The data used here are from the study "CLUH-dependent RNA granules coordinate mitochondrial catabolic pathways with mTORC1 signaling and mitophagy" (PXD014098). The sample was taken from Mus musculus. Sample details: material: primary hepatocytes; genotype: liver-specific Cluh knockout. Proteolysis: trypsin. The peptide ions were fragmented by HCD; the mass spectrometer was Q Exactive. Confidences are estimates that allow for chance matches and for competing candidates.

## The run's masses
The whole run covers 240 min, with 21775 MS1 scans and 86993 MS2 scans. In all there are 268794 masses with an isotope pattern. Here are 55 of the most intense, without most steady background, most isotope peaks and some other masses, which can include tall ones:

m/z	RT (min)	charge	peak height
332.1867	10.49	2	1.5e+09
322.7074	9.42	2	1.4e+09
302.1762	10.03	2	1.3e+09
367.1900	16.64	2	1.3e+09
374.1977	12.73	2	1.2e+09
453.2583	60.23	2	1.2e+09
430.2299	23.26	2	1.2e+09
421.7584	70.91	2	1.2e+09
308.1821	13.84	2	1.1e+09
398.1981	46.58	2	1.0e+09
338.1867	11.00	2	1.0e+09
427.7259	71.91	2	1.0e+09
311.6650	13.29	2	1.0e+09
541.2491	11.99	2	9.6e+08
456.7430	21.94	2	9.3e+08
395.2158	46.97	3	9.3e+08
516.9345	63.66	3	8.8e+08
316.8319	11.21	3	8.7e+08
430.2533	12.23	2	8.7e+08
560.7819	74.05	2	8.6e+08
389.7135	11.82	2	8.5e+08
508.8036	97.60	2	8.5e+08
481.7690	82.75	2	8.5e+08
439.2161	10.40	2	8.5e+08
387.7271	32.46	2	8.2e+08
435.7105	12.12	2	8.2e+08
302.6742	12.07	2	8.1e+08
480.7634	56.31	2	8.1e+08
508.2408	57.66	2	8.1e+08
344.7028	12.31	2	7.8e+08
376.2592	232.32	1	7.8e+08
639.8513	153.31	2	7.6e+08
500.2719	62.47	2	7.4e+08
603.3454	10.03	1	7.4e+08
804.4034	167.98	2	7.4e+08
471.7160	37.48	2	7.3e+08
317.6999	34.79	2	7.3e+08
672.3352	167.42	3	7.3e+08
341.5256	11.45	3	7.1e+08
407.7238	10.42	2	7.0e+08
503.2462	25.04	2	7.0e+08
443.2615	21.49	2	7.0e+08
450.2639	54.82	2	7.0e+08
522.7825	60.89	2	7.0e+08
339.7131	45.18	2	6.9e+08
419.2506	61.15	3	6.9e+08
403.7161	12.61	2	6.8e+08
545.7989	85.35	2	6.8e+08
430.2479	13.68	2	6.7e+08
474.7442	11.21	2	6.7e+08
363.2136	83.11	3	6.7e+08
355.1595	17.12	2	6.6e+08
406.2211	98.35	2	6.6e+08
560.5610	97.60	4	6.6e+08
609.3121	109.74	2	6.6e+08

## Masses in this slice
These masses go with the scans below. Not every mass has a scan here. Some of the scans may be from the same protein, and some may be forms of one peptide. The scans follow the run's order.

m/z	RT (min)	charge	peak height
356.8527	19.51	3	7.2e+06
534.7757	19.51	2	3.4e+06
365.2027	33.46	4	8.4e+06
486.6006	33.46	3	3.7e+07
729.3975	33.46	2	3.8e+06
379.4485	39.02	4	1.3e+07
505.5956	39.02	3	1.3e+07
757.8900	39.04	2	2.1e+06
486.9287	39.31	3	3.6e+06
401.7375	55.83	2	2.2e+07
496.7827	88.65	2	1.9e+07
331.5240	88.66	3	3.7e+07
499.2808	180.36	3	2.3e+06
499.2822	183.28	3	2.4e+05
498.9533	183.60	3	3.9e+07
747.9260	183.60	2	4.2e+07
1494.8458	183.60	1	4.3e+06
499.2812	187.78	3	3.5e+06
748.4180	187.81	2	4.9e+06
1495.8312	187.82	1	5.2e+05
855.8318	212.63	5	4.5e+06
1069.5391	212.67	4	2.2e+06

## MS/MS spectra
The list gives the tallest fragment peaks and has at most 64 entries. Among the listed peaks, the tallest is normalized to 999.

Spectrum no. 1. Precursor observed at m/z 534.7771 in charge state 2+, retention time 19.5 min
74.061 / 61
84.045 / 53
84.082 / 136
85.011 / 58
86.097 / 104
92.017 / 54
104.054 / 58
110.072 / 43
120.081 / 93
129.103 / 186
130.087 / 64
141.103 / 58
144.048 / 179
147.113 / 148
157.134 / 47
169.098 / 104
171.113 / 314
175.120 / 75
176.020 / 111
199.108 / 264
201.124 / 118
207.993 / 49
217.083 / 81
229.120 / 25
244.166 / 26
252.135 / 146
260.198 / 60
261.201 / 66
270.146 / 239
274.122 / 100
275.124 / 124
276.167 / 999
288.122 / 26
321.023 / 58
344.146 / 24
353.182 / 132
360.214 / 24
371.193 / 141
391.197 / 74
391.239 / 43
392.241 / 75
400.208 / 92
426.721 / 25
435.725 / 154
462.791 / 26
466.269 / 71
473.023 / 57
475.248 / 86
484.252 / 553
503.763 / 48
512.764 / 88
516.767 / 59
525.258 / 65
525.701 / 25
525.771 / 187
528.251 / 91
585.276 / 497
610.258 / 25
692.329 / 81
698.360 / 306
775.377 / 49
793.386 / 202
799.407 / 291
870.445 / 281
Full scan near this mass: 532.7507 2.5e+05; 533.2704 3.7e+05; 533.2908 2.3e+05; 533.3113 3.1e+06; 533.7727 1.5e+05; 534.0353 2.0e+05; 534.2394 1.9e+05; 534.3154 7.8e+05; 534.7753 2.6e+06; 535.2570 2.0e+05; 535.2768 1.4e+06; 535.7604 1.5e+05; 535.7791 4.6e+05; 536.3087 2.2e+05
Sequences that fit:
- TPATLGHN(+0.98)TR (0.99)
From: UDP-glucuronosyltransferase 2B17 (Ugt2b17, P17717)
Marked peaks: a1 = 74.061; Imm-L/I = 86.097; Imm-H = 110.072; internal-PA-CO = 141.103; internal-PA = 169.098; a2 = 171.113; y1 = 175.120; b2 = 199.108; internal-N(+0.98)T = 217.083; b3-H2O = 252.135; b3 = 270.146; y2 = 276.167; b4-H2O = 353.182; b4 = 371.193; y3 = 391.197; y7^2 = 400.208; y8-H2O^2 = 426.721; y8^2 = 435.725; b5-H2O = 466.269; y9-H2O^2 = 475.248; y9^2 = 484.252; p-H2O^2 = 525.771; y4 = 528.251; y5 = 585.276; y6 = 698.360; b8-H2O = 775.377; b8 = 793.386; y7 = 799.407; y8 = 870.445

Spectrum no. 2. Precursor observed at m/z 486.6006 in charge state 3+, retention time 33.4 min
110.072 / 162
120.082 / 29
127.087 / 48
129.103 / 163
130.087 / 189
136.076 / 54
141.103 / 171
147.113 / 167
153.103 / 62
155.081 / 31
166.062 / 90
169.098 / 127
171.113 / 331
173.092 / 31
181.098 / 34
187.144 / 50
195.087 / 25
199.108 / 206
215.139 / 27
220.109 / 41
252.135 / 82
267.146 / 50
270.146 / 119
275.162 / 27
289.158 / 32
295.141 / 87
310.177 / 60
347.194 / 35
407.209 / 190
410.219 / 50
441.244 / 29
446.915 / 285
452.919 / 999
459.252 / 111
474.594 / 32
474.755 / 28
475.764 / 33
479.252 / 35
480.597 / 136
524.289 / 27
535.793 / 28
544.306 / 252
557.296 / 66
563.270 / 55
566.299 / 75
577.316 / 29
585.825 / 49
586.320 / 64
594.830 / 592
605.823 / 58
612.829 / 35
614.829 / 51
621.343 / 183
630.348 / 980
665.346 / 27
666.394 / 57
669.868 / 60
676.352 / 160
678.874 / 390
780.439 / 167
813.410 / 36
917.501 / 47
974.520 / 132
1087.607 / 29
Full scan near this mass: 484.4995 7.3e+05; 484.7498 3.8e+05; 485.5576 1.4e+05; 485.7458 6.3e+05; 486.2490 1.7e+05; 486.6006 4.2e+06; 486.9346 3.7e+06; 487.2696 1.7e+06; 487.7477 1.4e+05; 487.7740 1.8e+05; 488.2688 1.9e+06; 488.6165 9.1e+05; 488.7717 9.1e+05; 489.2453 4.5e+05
Against scan 1, this peptide measures about 389.24 Da heavier. Shared peaks include that scan's b2 and b3. Shifted by that mass, divided by the ion's charge: scan 1's y3 to 780.439 (y6 here), y4 to 917.501 (y7 here), y5 to 974.520 (y8 here), y6 to 1087.607 (y9 here), y7^2 to 594.830 (y10^2 here).
Sequences that fit:
- TPATLGHNTRVYK (0.99)
From: UDP-glucuronosyltransferase 2B17 (Ugt2b17, P17717)
Marked peaks: Imm-H = 110.072; y1-H2O = 129.103; y1-NH3 = 130.087; Imm-Y = 136.076; internal-PA-CO = 141.103; y1 = 147.113; internal-AT-H2O = 155.081; internal-PA = 169.098; a2 = 171.113; internal-AT = 173.092; b2-H2O = 181.098; internal-TL-CO = 187.144; internal-GH = 195.087; b2 = 199.108; internal-TL = 215.139; b3-H2O = 252.135; b3 = 270.146; y2 = 310.177; y12^3 = 452.919; y7^2 = 459.252; y8-NH3^2 = 479.252; p-H2O^3 = 480.597; y9-NH3^2 = 535.793; y9^2 = 544.306; b11-NH3^2 = 566.299; y10-H2O^2 = 585.825; y10-NH3^2 = 586.320; y10^2 = 594.830; y11-H2O^2 = 621.343; y11^2 = 630.348; y5 = 666.394; y12-H2O^2 = 669.868; y12^2 = 678.874; y6 = 780.439; y7 = 917.501; y8 = 974.520; y9 = 1087.607

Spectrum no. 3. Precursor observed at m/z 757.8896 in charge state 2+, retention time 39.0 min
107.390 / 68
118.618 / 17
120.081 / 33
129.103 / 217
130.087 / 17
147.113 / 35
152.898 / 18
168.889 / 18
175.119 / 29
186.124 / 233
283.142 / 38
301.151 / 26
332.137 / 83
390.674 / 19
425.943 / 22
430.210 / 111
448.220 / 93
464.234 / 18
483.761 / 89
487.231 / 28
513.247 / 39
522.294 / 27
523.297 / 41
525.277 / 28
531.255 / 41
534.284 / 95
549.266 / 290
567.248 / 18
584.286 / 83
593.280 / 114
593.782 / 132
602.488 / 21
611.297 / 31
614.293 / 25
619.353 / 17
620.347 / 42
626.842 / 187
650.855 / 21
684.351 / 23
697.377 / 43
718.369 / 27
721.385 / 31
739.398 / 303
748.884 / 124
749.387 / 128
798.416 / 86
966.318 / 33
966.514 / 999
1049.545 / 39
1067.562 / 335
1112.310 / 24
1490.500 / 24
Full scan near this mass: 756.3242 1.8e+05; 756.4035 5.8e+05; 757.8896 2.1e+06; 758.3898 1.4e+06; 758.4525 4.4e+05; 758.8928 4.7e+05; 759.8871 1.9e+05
Sequences that fit:
- FDGKTPATLGHNTR (0.99)
From: UDP-glucuronosyltransferase 2B17 (Ugt2b17, P17717)
Marked peaks: Imm-F = 120.081; y1 = 175.119; internal-GK = 186.124; internal-DGK = 301.151; b4-H2O = 430.210; b4 = 448.220; y9^2 = 483.761; y10-H2O^2 = 525.277; b5-H2O = 531.255; y10^2 = 534.284; b5 = 549.266; y5 = 584.286; y12^2 = 626.842; y13^2 = 684.351; y6 = 697.377; p-H2O^2 = 748.884; p-H2O^2+i = 749.387; y7 = 798.416; y9 = 966.514; y10-H2O = 1049.545; y10 = 1067.562

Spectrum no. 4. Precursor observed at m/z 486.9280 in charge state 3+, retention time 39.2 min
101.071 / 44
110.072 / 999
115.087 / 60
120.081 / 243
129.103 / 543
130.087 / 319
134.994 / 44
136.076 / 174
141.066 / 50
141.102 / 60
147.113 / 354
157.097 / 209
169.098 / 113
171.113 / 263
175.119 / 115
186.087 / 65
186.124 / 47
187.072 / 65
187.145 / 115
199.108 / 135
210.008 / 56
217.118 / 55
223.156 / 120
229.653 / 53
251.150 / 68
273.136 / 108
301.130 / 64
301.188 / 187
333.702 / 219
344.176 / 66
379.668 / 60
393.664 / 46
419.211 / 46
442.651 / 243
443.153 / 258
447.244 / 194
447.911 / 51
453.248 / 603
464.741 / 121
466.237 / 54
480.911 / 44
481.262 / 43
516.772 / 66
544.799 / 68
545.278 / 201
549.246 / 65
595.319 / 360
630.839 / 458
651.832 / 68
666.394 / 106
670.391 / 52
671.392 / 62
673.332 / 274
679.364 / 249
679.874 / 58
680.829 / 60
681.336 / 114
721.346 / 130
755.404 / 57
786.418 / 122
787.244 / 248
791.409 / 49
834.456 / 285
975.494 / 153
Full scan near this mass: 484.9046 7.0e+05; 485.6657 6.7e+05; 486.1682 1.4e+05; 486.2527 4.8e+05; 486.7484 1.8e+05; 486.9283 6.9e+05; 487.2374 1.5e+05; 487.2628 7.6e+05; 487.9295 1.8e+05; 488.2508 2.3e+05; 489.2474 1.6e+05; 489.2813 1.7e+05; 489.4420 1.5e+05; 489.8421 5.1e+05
Relative to scan 2, the neutral mass is about 0.98 Da heavier. The peaks in common include scan 2's b2, y1 and y5. Moved by the same mass, divided by the ion's charge: that scan's y8 to 975.494, y9^2 to 544.799, y10^2 to 595.319, y11^2 to 630.839, y12^2 to 679.364.
Sequences that fit:
- TPATLGHN(+0.98)TRVYK (0.95)
From: UDP-glucuronosyltransferase 2B17 (Ugt2b17, P17717)
Marked peaks: Imm-H = 110.072; y1-H2O = 129.103; y1-NH3 = 130.087; Imm-Y = 136.076; y1 = 147.113; a2 = 171.113; b2 = 199.108; y5^2 = 333.702; y12^3 = 453.248; b10-H2O^2 = 516.772; y9^2 = 544.799; y10^2 = 595.319; y11^2 = 630.839; y5 = 666.394; y12^2 = 679.364; y8 = 975.494

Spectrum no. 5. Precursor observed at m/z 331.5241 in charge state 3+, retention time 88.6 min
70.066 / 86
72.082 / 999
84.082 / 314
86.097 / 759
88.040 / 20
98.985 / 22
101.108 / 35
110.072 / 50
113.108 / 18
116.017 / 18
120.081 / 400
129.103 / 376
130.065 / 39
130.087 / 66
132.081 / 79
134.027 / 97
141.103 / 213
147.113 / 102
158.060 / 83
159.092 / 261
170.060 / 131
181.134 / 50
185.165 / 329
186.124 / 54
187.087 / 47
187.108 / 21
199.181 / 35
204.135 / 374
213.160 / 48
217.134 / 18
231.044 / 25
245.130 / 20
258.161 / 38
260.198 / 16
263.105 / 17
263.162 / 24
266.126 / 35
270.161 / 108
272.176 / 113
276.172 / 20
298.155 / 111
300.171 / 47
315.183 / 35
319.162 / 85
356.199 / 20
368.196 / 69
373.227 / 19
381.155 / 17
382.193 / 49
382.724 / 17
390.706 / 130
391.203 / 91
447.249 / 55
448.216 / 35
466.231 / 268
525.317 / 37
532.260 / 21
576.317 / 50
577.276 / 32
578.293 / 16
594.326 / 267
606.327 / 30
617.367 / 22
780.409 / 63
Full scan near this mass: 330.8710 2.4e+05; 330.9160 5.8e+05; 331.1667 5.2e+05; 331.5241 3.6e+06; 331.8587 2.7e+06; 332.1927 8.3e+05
Sequences that fit:
- VLWKFDGK (0.99)
From: UDP-glucuronosyltransferase 2B17 (Ugt2b17, P17717)
Marked peaks: Imm-V = 72.082; Imm-K-NH3 = 84.082; Imm-L/I = 86.097; Imm-D = 88.040; Imm-K = 101.108; Imm-F = 120.081; y1-H2O = 129.103; y1-NH3 = 130.087; y1 = 147.113; Imm-W = 159.092; a2 = 185.165; y2-H2O = 186.124; y2-NH3 = 187.108; y2 = 204.135; b2 = 213.160; internal-FD = 263.105; internal-LW-CO = 272.176; internal-KF = 276.172; internal-LW = 300.171; internal-WK = 315.183; y3 = 319.162; y6-NH3^2 = 382.193; y6^2 = 390.706; y7^2 = 447.249; y4-H2O = 448.216; y4 = 466.231; y5-H2O = 576.317; internal-WKFD = 577.276; y5 = 594.326; y6 = 780.409

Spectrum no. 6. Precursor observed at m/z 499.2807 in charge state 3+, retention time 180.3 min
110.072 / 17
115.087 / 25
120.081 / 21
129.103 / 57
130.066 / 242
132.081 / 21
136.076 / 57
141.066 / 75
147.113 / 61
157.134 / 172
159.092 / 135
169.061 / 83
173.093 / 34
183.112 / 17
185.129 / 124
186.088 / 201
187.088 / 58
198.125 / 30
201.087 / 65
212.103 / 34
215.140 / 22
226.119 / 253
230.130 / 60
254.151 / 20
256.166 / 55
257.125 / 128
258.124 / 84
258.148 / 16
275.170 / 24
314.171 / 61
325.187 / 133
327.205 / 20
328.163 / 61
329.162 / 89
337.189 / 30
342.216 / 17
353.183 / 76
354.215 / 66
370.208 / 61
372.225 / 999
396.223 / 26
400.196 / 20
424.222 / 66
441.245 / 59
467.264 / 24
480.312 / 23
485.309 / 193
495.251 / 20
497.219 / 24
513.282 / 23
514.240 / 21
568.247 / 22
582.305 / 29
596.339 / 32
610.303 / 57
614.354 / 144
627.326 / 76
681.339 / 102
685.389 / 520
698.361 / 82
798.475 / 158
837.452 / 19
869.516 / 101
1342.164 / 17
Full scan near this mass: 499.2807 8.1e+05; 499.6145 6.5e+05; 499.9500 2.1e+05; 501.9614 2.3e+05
Sequences that fit:
- ANAIAWALAQ(+0.98)IPQK (0.99)
From: UDP-glucuronosyltransferase 2B17 (Ugt2b17, P17717)
Marked peaks: y1-H2O = 129.103; y1 = 147.113; internal-AI-CO = 157.134; Imm-W = 159.092; b2-NH3 = 169.061; internal-AQ(+0.98)-CO = 173.093; internal-AI = 185.129; b2 = 186.088; internal-PQ-CO = 198.125; internal-AQ(+0.98) = 201.087; internal-PQ = 226.119; internal-AW-CO = 230.130; internal-AIA = 256.166; b3 = 257.125; internal-AW = 258.124; y2-NH3 = 258.148; y2 = 275.170; internal-LAQ(+0.98) = 314.171; internal-AWA = 329.162; a4 = 342.216; b4-NH3 = 353.183; y3-H2O = 354.215; b4 = 370.208; y3 = 372.225; b5-NH3 = 424.222; b5 = 441.245; y4 = 485.309; b6-NH3 = 610.303; y5 = 614.354; b6 = 627.326; b7-NH3 = 681.339; y6 = 685.389; b7 = 698.361; y7 = 798.475; y8 = 869.516

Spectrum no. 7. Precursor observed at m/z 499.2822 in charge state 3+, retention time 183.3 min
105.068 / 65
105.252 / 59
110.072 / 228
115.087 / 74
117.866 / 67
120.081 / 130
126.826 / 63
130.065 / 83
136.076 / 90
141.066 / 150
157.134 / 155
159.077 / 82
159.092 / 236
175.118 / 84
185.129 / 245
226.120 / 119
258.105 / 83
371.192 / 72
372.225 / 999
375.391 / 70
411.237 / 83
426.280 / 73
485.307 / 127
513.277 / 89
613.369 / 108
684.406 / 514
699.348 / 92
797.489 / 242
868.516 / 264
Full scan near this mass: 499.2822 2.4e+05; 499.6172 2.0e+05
Sequences that fit:
- AN(+0.98)AIAWALAQIPQK (0.95)
From: UDP-glucuronosyltransferase 2B17 (Ugt2b17, P17717)
Marked peaks: internal-AI-CO = 157.134; a2 = 159.077; Imm-W = 159.092; internal-AI = 185.129; internal-PQ = 226.120; b3 = 258.105; b4 = 371.192; y3 = 372.225; y4 = 485.307; y5 = 613.369; y6 = 684.406; b7 = 699.348; y7 = 797.489; y8 = 868.516

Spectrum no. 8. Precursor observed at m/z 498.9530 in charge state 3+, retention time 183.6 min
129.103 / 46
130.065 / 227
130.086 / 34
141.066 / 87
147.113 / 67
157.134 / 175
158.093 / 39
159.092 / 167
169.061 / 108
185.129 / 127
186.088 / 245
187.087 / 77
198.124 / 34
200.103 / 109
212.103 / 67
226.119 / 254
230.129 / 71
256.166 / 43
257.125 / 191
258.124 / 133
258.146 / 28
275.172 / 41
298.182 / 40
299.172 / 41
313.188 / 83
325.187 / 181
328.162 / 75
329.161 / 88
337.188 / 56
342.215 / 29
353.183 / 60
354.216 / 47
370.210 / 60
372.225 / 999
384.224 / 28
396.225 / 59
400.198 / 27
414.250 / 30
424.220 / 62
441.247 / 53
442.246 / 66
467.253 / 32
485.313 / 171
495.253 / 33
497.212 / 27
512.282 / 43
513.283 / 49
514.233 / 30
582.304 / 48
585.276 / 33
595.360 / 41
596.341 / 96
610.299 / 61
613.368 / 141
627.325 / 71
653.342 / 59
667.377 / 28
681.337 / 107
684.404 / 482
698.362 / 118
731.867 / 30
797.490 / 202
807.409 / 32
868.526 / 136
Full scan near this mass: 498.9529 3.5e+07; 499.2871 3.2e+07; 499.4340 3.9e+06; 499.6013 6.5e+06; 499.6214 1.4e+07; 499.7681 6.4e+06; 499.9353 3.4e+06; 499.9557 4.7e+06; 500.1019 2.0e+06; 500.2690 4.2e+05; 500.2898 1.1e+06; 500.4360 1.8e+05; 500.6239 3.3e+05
Compared with scan 6, the neutral mass is about 0.98 Da lighter. Recurring here: that scan's b4, b5, b6, b7, y1, y2, y3 and y4. Moved by the same mass: scan 6's y5 to 613.368, y6 to 684.404, y7 to 797.490, y8 to 868.526.
Sequences that fit:
- ANAIAWALAQIPQK (0.99)
From: UDP-glucuronosyltransferase 2B17 (Ugt2b17, P17717)
Marked peaks: y1-H2O = 129.103; y1-NH3 = 130.086; y1 = 147.113; internal-AI-CO = 157.134; a2 = 158.093; Imm-W = 159.092; b2-NH3 = 169.061; internal-AI = 185.129; b2 = 186.088; internal-PQ-CO = 198.124; internal-AQ = 200.103; internal-PQ = 226.119; internal-AW-CO = 230.129; internal-AIA = 256.166; b3 = 257.125; internal-AW = 258.124; y2-NH3 = 258.146; y2 = 275.172; internal-NAI = 299.172; internal-LAQ = 313.188; internal-AWA = 329.161; a4 = 342.215; b4-NH3 = 353.183; y3-H2O = 354.216; b4 = 370.210; y3 = 372.225; internal-ALAQ = 384.224; b5-NH3 = 424.220; b5 = 441.247; internal-AIAW = 442.246; y4 = 485.313; y5-NH3 = 596.341; b6-NH3 = 610.299; y5 = 613.368; b6 = 627.325; y6-NH3 = 667.377; b7-NH3 = 681.337; y6 = 684.404; b7 = 698.362; y7 = 797.490; y8 = 868.526

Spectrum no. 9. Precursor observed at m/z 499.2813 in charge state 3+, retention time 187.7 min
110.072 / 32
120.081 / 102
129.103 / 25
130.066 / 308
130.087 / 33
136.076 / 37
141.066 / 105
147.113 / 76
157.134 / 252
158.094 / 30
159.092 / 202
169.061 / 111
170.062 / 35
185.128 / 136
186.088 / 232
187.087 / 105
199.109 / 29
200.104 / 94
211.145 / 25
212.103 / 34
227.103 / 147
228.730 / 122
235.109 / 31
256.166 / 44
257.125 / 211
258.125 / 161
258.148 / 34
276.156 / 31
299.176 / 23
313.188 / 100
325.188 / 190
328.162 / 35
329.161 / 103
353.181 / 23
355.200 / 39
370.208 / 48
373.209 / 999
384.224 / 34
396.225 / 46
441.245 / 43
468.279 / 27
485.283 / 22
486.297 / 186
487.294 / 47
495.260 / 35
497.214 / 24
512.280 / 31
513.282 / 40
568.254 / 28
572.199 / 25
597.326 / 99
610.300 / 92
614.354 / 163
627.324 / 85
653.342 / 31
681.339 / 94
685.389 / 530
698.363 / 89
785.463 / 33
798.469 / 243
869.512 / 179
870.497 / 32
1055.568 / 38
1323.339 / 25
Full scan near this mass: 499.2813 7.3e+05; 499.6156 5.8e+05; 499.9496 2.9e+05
The same precursor as scan 6, but 7 min later. A modification may sit on another residue here, which would move the fragments between the two sites. The peaks in common include that scan's b5, b6, b7, y1, y5, y6, y7 and y8.
Sequences that fit:
- ANAIAWALAQIPQ(+0.98)K (0.99)
From: UDP-glucuronosyltransferase 2B17 (Ugt2b17, P17717)
Marked peaks: y1-H2O = 129.103; y2-NH3^2 = 130.066; y1-NH3 = 130.087; y1 = 147.113; internal-AI-CO = 157.134; a2 = 158.094; Imm-W = 159.092; b2-NH3 = 169.061; internal-AI = 185.128; b2 = 186.088; internal-PQ(+0.98)-CO = 199.109; internal-AQ = 200.104; internal-IP = 211.145; internal-PQ(+0.98) = 227.103; internal-AIA = 256.166; b3 = 257.125; internal-AW = 258.125; y2 = 276.156; internal-LAQ = 313.188; internal-AWA = 329.161; b4-NH3 = 353.181; y3-H2O = 355.200; b4 = 370.208; y3 = 373.209; internal-ALAQ = 384.224; b5 = 441.245; y4 = 486.297; y5-NH3 = 597.326; b6-NH3 = 610.300; y5 = 614.354; b6 = 627.324; b7-NH3 = 681.339; y6 = 685.389; b7 = 698.363; y7 = 798.469; y8 = 869.512

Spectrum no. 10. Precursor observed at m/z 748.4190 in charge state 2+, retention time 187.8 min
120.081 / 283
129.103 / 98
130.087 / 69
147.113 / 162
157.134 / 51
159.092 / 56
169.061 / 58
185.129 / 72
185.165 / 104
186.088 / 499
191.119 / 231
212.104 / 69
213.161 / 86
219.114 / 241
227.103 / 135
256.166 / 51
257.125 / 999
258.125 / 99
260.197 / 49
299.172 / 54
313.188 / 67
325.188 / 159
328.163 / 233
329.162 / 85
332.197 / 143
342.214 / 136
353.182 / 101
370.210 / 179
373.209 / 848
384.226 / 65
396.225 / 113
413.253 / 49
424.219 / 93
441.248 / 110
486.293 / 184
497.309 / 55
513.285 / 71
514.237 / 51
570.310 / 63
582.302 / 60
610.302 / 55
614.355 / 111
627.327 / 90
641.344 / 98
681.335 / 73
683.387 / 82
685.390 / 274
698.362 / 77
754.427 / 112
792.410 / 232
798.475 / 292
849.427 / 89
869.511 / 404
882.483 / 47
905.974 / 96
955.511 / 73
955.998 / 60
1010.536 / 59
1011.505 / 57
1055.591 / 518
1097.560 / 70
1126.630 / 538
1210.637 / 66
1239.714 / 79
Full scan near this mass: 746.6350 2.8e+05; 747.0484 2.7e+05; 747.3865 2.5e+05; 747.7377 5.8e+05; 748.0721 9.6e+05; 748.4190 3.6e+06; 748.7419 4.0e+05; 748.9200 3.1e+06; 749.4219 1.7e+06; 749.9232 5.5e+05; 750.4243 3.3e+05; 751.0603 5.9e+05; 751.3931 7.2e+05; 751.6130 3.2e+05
Same neutral mass as scan 9, at another charge and at about the same time. The peaks in common include scan 9's b7, y1, y3, y4, y5, y6, y7 and y8.
Sequences that fit:
- ANAIAWALAQIPQ(+0.98)K (0.98)
From: UDP-glucuronosyltransferase 2B17 (Ugt2b17, P17717)
Marked peaks: y1-H2O = 129.103; y1-NH3 = 130.087; y1 = 147.113; internal-AI-CO = 157.134; Imm-W = 159.092; b2-NH3 = 169.061; internal-AI = 185.129; b2 = 186.088; internal-PQ(+0.98) = 227.103; internal-AIA = 256.166; b3 = 257.125; internal-AW = 258.125; internal-NAI = 299.172; internal-LAQ = 313.188; internal-AWA = 329.162; a4 = 342.214; b4-NH3 = 353.182; b4 = 370.210; y3 = 373.209; internal-ALAQ = 384.226; a5 = 413.253; b5-NH3 = 424.219; b5 = 441.248; y4 = 486.293; b6-NH3 = 610.302; y5 = 614.355; b6 = 627.327; b7-NH3 = 681.335; y6 = 685.390; b7 = 698.362; y7 = 798.475; y8 = 869.511; b9 = 882.483; b10 = 1010.536; y9 = 1055.591; y10 = 1126.630; y11 = 1239.714

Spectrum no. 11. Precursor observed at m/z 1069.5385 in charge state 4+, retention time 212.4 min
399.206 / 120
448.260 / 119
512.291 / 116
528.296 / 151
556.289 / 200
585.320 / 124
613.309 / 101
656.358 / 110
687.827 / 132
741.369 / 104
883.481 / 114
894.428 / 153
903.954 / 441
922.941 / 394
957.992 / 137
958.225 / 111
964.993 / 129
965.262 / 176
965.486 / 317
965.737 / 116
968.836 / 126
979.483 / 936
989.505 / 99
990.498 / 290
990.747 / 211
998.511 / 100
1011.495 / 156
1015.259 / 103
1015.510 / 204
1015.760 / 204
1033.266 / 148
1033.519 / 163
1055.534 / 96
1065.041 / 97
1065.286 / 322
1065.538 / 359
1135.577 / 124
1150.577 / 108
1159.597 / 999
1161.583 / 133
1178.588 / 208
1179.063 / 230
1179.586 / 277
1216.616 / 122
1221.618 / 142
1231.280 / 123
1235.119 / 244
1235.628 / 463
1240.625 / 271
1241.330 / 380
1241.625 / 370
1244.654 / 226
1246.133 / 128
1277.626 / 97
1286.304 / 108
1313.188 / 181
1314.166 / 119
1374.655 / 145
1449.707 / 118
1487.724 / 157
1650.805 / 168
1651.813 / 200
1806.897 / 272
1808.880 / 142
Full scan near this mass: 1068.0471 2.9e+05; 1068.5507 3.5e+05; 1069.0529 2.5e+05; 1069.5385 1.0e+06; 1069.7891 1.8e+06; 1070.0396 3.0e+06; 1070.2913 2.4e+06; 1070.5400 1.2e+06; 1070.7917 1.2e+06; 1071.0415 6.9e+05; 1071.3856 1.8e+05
Sequences that fit:
- AFVTHGGANGVYEAIYHGIPMIGIPLFGEQHDNIAHMVAK (0.99)
From: UDP-glucuronosyltransferase 2B17 (Ugt2b17, P17717)
Marked peaks: internal-GIPM = 399.206; y4 = 448.260; internal-PMIGI = 512.291; a5 = 528.296; b5 = 556.289; y5 = 585.320; b6 = 613.309; y6 = 656.358; b14^2 = 687.827; b8 = 741.369; y8 = 883.481; b17^2 = 894.428; y16^2 = 903.954; b18^2 = 922.941; b19^2 = 979.483; y9 = 998.511; b11 = 1011.495; p-H2O^4 = 1065.041; p-NH3^4 = 1065.286; p-NH3^4+i = 1065.538; y10 = 1135.577; y21-H2O^2 = 1150.577; y21^2 = 1159.597; b23^2 = 1178.588; y34^3 = 1221.618; b24^2 = 1235.119; y23-H2O^2 = 1235.628; y35^3 = 1240.625; y23^2 = 1244.654; y36^3 = 1286.304; y24^2 = 1313.188; b14 = 1374.655; y13 = 1449.707; b15 = 1487.724; b16 = 1650.805; b16+i = 1651.813; y16 = 1806.897

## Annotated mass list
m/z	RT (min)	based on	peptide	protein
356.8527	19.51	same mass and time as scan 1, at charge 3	TPATLGHN(+0.98)TR	Ugt2b17
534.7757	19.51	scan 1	TPATLGHN(+0.98)TR	Ugt2b17
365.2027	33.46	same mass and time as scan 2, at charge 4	TPATLGHNTRVYK	Ugt2b17
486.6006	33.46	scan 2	TPATLGHNTRVYK	Ugt2b17
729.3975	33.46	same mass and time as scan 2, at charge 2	TPATLGHNTRVYK	Ugt2b17
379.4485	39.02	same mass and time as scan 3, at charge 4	FDGKTPATLGHNTR	Ugt2b17
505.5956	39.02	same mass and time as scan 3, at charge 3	FDGKTPATLGHNTR	Ugt2b17
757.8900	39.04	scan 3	FDGKTPATLGHNTR	Ugt2b17
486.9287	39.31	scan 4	TPATLGHN(+0.98)TRVYK	Ugt2b17
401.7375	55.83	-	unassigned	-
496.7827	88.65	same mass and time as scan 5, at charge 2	VLWKFDGK	Ugt2b17
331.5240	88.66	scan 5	VLWKFDGK	Ugt2b17
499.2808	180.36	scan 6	ANAIAWALAQ(+0.98)IPQK	Ugt2b17
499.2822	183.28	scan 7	AN(+0.98)AIAWALAQIPQK	Ugt2b17
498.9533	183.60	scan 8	ANAIAWALAQIPQK	Ugt2b17
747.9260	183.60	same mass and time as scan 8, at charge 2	ANAIAWALAQIPQK	Ugt2b17
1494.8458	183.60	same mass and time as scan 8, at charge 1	ANAIAWALAQIPQK	Ugt2b17
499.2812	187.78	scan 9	ANAIAWALAQIPQ(+0.98)K	Ugt2b17
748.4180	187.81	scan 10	ANAIAWALAQIPQ(+0.98)K	Ugt2b17
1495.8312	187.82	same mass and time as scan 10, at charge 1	ANAIAWALAQIPQ(+0.98)K	Ugt2b17
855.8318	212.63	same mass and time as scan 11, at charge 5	AFVTHGGANGVYEAIYHGIPMIGIPLFGEQHDNIAHMVAK	Ugt2b17
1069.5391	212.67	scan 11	AFVTHGGANGVYEAIYHGIPMIGIPLFGEQHDNIAHMVAK	Ugt2b17

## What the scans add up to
- Scans 1, 2, 3, 4, 5, 6, 7, 8, 9, 10 and 11: 6 peptides of UDP-glucuronosyltransferase 2B17 (Ugt2b17, P17717). These scans cover residues 322-356 and 371-410 of its 530 residues.